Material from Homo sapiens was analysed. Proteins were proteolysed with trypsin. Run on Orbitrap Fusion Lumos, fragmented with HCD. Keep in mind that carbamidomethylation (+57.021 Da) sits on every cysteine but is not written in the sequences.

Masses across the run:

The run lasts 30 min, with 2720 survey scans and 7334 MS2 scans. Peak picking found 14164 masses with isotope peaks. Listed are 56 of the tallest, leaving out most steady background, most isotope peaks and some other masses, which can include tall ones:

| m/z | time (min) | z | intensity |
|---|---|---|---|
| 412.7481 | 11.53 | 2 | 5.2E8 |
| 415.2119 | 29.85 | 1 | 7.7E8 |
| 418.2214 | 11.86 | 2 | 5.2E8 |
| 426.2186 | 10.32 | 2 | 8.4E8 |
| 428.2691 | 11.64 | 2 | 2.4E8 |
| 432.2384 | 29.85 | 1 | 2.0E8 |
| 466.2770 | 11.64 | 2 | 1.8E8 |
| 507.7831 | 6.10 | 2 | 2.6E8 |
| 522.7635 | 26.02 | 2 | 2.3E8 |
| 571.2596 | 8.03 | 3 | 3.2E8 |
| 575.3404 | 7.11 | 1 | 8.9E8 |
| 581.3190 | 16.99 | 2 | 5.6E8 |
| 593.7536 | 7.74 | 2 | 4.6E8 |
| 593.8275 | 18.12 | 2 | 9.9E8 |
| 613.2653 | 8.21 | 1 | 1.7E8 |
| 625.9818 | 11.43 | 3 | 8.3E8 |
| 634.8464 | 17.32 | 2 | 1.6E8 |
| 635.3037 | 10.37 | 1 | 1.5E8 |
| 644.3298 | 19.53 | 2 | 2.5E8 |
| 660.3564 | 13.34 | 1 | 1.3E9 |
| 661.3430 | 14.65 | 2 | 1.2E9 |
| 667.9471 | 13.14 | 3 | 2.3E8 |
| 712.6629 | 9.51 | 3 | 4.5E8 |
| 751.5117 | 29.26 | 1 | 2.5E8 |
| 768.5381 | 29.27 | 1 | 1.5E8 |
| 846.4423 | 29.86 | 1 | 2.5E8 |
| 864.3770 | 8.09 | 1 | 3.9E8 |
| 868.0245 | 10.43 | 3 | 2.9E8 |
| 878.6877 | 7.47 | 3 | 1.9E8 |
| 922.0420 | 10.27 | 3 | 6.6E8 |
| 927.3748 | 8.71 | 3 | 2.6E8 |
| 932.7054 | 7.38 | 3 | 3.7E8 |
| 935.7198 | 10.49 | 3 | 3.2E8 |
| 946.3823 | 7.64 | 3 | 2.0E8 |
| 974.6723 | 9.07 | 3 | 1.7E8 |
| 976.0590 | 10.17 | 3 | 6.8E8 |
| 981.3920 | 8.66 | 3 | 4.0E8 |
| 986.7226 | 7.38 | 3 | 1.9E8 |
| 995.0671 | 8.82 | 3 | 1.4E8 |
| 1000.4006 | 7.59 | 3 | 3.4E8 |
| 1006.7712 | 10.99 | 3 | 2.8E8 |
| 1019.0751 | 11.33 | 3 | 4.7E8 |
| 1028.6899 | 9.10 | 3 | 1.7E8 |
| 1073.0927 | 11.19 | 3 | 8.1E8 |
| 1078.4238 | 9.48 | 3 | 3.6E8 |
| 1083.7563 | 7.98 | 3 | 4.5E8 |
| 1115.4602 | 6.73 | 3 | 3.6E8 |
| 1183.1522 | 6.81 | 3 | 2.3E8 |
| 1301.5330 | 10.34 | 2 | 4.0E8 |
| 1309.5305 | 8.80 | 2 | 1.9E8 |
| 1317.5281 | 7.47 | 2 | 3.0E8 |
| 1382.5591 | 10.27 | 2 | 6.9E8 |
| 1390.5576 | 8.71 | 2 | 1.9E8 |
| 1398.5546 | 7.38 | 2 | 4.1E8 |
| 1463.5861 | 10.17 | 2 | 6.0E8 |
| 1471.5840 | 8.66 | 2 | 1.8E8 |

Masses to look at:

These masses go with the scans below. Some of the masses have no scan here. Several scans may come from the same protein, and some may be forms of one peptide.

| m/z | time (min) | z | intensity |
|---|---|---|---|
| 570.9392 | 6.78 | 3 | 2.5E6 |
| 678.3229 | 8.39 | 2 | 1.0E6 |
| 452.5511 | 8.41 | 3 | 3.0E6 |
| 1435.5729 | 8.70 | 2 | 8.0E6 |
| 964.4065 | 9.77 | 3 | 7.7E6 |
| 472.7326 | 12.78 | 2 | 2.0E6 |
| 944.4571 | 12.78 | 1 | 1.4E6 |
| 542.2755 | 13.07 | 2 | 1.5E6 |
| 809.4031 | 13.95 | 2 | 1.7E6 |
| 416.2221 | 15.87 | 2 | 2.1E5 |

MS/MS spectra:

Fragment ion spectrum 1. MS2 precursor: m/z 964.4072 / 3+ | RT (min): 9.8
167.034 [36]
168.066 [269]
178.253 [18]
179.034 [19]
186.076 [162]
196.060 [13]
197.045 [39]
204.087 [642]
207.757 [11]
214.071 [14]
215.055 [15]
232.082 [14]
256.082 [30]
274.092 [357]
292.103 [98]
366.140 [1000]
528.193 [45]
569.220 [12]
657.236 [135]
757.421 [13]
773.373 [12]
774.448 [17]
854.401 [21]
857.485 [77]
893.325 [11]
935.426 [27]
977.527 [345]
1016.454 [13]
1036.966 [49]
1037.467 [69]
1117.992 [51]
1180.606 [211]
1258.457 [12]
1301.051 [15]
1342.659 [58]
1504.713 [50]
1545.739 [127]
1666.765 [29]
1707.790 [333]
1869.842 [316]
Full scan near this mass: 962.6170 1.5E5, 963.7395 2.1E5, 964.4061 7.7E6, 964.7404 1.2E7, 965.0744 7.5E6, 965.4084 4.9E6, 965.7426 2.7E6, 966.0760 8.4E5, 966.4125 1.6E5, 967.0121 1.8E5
Fragment annotation: no ion series assigned
Possible peptides: not identified

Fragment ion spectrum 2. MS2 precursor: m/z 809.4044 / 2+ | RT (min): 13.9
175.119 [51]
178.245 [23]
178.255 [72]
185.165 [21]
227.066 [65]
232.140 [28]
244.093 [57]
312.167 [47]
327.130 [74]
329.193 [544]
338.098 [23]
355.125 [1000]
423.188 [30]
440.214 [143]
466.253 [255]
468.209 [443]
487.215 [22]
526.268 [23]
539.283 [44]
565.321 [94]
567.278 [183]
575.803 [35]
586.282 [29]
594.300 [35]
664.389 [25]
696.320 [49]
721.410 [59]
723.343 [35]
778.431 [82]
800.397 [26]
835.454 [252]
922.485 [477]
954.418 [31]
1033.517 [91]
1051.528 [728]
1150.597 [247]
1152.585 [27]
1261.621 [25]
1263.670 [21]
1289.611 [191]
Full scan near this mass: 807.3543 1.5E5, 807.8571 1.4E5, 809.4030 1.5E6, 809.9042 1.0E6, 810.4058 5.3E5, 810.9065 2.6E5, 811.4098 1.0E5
Fragment annotation: no ion series assigned
Possible peptides: not identified

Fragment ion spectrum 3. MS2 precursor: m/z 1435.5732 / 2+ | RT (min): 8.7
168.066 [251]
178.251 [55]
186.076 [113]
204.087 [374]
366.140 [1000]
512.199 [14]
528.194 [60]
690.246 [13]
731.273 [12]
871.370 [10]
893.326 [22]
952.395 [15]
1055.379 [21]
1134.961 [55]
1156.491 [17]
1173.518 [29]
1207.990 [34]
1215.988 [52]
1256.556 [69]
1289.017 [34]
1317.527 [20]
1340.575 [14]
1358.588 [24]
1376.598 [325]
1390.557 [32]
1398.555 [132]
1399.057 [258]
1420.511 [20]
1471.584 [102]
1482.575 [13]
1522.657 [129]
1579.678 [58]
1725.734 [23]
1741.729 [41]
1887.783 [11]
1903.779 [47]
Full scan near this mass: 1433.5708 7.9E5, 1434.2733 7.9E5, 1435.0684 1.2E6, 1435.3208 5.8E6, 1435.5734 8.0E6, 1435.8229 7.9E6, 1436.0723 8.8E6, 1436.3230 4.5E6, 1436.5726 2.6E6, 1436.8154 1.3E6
Fragment annotation: no ion series assigned
Possible peptides: not identified

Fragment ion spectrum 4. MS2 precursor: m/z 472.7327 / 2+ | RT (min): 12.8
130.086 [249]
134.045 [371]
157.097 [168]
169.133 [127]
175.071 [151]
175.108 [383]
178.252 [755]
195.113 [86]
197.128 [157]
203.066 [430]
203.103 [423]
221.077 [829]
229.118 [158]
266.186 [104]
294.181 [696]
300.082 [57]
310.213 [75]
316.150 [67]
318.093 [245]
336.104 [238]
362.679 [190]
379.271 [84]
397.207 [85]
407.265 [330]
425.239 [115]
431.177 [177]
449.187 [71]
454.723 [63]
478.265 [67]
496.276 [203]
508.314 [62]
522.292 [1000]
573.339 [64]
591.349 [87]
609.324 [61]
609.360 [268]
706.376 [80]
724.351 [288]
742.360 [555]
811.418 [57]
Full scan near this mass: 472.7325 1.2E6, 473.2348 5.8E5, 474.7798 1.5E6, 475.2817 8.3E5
Fragment annotation:
134.045,y1 +D
221.077,y2 +S
336.104,y3 +D
449.187,y4 +L
742.360,y7 +PPV
203.103,b2 +TT
397.207,b4 +PP
496.276,b5 +V
609.360,b6 +L
811.418,b8 +DS
203.066,y2-H2O
318.093,y3-H2O
431.177,y4-H2O
724.351,y7-H2O
478.265,b5-H2O
591.349,b6-H2O
706.376,b7-H2O
175.108,a2
169.133,internal-PV-CO
195.113,internal-PP
197.128,internal-PV
229.118,internal-LD
294.181,internal-PPV
310.213,internal-PVL
316.150,internal-LDS
407.265,internal-PPVL
425.239,internal-PVLD
522.292,internal-PPVLD
609.324,internal-PPVLDS
Possible peptides:
#1 TTPPVLDSD | almost certain
Protein: Immunoglobulin gamma-1 heavy chain (P0DOX5) (or a close relative)

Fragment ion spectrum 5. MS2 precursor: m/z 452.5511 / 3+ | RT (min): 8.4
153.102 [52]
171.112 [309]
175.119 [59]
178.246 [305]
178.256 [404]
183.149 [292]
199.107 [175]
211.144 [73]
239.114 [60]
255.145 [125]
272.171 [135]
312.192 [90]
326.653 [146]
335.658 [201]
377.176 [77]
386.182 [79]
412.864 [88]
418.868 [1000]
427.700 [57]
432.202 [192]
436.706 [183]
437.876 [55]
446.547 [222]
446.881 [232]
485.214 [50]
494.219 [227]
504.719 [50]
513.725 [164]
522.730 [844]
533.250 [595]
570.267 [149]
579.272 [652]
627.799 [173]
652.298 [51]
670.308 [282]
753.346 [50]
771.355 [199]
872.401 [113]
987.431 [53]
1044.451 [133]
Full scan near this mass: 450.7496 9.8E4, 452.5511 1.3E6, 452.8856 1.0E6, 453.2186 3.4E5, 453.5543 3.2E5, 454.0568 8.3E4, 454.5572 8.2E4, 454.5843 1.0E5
Fragment annotation:
175.119,y1 +R
272.171,y2 +P
432.202,y3 +C
533.250,y4 +T
670.308,y5 +H
335.658,y5++
771.355,y6 +T
386.182,y6++
872.401,y7 +T
436.706,y7++
987.431,y8 +D
494.219,y8++
1044.451,y9 +G
522.730,y9++
579.272,y10++ +L
627.799,y11++ +P
418.868,y11+++
199.107,b2 +TP
312.192,b3 +L
255.145,y2-NH3
652.298,y5-H2O
326.653,y5-H2O++
753.346,y6-H2O
377.176,y6-H2O++
427.700,y7-H2O++
485.214,y8-H2O++
513.725,y9-H2O++
570.267,y10-H2O++
171.112,a2
446.547,parent-H2O+++
183.149,internal-PL-CO
211.144,internal-PL
239.114,internal-TH
446.881,parent-H2O+++ 13C
Possible peptides:
#1 TPLGDTTHTCPR | almost certain
Protein: Immunoglobulin heavy constant gamma 3 (IGHG3, P01860)

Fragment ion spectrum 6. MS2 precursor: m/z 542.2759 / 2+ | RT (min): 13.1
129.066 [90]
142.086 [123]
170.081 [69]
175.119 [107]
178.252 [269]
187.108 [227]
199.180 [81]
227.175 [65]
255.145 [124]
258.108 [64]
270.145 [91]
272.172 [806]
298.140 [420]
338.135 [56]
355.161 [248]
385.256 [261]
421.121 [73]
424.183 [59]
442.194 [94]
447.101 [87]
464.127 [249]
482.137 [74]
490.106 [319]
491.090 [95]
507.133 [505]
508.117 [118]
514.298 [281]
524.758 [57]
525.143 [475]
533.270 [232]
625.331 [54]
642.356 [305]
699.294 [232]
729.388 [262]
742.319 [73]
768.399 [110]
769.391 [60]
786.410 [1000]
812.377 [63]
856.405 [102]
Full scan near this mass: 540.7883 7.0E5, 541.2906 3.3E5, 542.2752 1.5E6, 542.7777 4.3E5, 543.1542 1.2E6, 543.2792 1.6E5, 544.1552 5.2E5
Fragment annotation: no ion series assigned
Possible peptides: no reliable match

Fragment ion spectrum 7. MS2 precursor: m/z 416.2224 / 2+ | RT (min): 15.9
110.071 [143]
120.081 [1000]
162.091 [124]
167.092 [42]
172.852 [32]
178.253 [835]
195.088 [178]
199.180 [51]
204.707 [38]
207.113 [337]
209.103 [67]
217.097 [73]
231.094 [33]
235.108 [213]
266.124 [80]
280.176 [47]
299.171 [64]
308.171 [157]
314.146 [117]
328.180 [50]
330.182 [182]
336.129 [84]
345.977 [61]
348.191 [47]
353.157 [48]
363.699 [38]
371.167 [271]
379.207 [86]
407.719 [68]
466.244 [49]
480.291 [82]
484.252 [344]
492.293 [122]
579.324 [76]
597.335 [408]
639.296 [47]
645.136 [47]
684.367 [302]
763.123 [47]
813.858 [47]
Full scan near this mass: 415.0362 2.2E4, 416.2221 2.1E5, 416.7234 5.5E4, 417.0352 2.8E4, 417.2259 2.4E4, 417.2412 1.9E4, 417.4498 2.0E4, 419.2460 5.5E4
Fragment annotation:
314.146,y3 +HAS
371.167,y4 +G
484.252,y5 +L
597.335,y6 +L
299.171,y6++
684.367,y7 +S
235.108,b2 +FS
348.191,b3 +L
328.180,b6++ +LGH
363.699,b7++ +A
353.157,y4-H2O
466.244,y5-H2O
579.324,y6-H2O
217.097,b2-H2O
330.182,b3-H2O
207.113,a2
167.092,internal-GH-CO
195.088,internal-GH
209.103,internal-HA
266.124,internal-GHA
308.171,internal-LGH
379.207,internal-LGHA
110.071,immonium H
120.081,immonium F
Possible peptides:
#1 FSLLGHAS | almost certain
Protein: C4b-binding protein alpha chain (C4BPA, P04003)

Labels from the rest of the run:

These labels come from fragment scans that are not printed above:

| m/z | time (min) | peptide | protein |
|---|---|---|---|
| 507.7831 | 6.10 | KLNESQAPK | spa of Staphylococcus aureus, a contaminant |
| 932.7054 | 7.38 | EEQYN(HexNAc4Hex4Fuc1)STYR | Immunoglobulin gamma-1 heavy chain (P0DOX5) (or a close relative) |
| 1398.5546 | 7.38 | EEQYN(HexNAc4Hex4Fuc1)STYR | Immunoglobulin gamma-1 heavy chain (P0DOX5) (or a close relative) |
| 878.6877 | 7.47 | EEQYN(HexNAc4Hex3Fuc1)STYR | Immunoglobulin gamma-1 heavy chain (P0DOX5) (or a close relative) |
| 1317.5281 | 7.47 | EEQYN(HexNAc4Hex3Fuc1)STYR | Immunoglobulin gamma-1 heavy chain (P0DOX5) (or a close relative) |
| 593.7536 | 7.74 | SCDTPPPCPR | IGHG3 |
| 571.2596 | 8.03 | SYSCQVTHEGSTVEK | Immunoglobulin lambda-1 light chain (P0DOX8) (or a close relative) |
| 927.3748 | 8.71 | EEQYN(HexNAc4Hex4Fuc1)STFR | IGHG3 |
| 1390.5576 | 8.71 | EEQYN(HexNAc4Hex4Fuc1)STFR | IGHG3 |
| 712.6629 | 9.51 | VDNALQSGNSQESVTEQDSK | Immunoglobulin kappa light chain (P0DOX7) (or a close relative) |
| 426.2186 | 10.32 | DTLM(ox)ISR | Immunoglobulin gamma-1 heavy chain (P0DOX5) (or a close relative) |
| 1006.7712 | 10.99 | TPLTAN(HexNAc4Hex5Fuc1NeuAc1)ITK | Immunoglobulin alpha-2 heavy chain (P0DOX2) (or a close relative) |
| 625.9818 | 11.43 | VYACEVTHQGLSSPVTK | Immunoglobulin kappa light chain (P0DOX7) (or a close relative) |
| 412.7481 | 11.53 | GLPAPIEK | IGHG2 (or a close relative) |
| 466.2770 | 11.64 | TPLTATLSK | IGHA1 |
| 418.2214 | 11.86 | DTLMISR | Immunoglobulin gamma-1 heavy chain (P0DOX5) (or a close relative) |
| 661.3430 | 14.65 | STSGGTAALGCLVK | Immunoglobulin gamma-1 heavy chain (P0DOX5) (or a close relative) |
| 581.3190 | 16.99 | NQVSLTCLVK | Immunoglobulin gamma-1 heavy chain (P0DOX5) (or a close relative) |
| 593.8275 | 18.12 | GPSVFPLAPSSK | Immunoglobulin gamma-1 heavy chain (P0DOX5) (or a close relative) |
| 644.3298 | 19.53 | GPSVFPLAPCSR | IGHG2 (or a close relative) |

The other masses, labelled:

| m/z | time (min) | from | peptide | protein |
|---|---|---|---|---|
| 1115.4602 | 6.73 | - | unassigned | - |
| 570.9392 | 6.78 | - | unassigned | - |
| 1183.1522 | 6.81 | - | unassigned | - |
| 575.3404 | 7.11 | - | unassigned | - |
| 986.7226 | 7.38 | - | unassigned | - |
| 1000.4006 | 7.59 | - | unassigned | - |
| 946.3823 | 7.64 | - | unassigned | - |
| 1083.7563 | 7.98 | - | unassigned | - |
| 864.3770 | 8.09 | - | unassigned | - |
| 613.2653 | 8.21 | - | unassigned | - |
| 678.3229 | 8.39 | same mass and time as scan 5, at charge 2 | TPLGDTTHTCPR | IGHG3 |
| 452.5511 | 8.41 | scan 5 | TPLGDTTHTCPR | IGHG3 |
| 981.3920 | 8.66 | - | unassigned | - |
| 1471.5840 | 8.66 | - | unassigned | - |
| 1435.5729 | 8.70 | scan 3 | unassigned | - |
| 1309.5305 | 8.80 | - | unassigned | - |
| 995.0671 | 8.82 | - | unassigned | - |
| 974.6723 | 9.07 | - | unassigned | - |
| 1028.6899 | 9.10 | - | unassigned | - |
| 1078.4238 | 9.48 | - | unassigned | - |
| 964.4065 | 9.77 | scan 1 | unassigned | - |
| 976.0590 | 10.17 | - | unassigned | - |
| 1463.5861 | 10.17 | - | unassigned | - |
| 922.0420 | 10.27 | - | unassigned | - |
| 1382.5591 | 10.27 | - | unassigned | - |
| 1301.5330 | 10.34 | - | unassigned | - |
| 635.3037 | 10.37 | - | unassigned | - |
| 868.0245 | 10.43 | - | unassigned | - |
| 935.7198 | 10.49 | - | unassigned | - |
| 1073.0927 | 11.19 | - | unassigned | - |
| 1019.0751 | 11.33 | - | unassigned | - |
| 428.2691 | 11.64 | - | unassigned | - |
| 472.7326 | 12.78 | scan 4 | TTPPVLDSD | Immunoglobulin gamma-1 heavy chain (P0DOX5) (or a close relative) |
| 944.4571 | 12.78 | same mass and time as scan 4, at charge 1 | TTPPVLDSD | Immunoglobulin gamma-1 heavy chain (P0DOX5) (or a close relative) |
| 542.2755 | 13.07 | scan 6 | unassigned | - |
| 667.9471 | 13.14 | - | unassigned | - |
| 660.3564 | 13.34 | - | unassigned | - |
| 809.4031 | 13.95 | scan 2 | unassigned | - |
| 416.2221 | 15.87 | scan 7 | FSLLGHAS | C4BPA |
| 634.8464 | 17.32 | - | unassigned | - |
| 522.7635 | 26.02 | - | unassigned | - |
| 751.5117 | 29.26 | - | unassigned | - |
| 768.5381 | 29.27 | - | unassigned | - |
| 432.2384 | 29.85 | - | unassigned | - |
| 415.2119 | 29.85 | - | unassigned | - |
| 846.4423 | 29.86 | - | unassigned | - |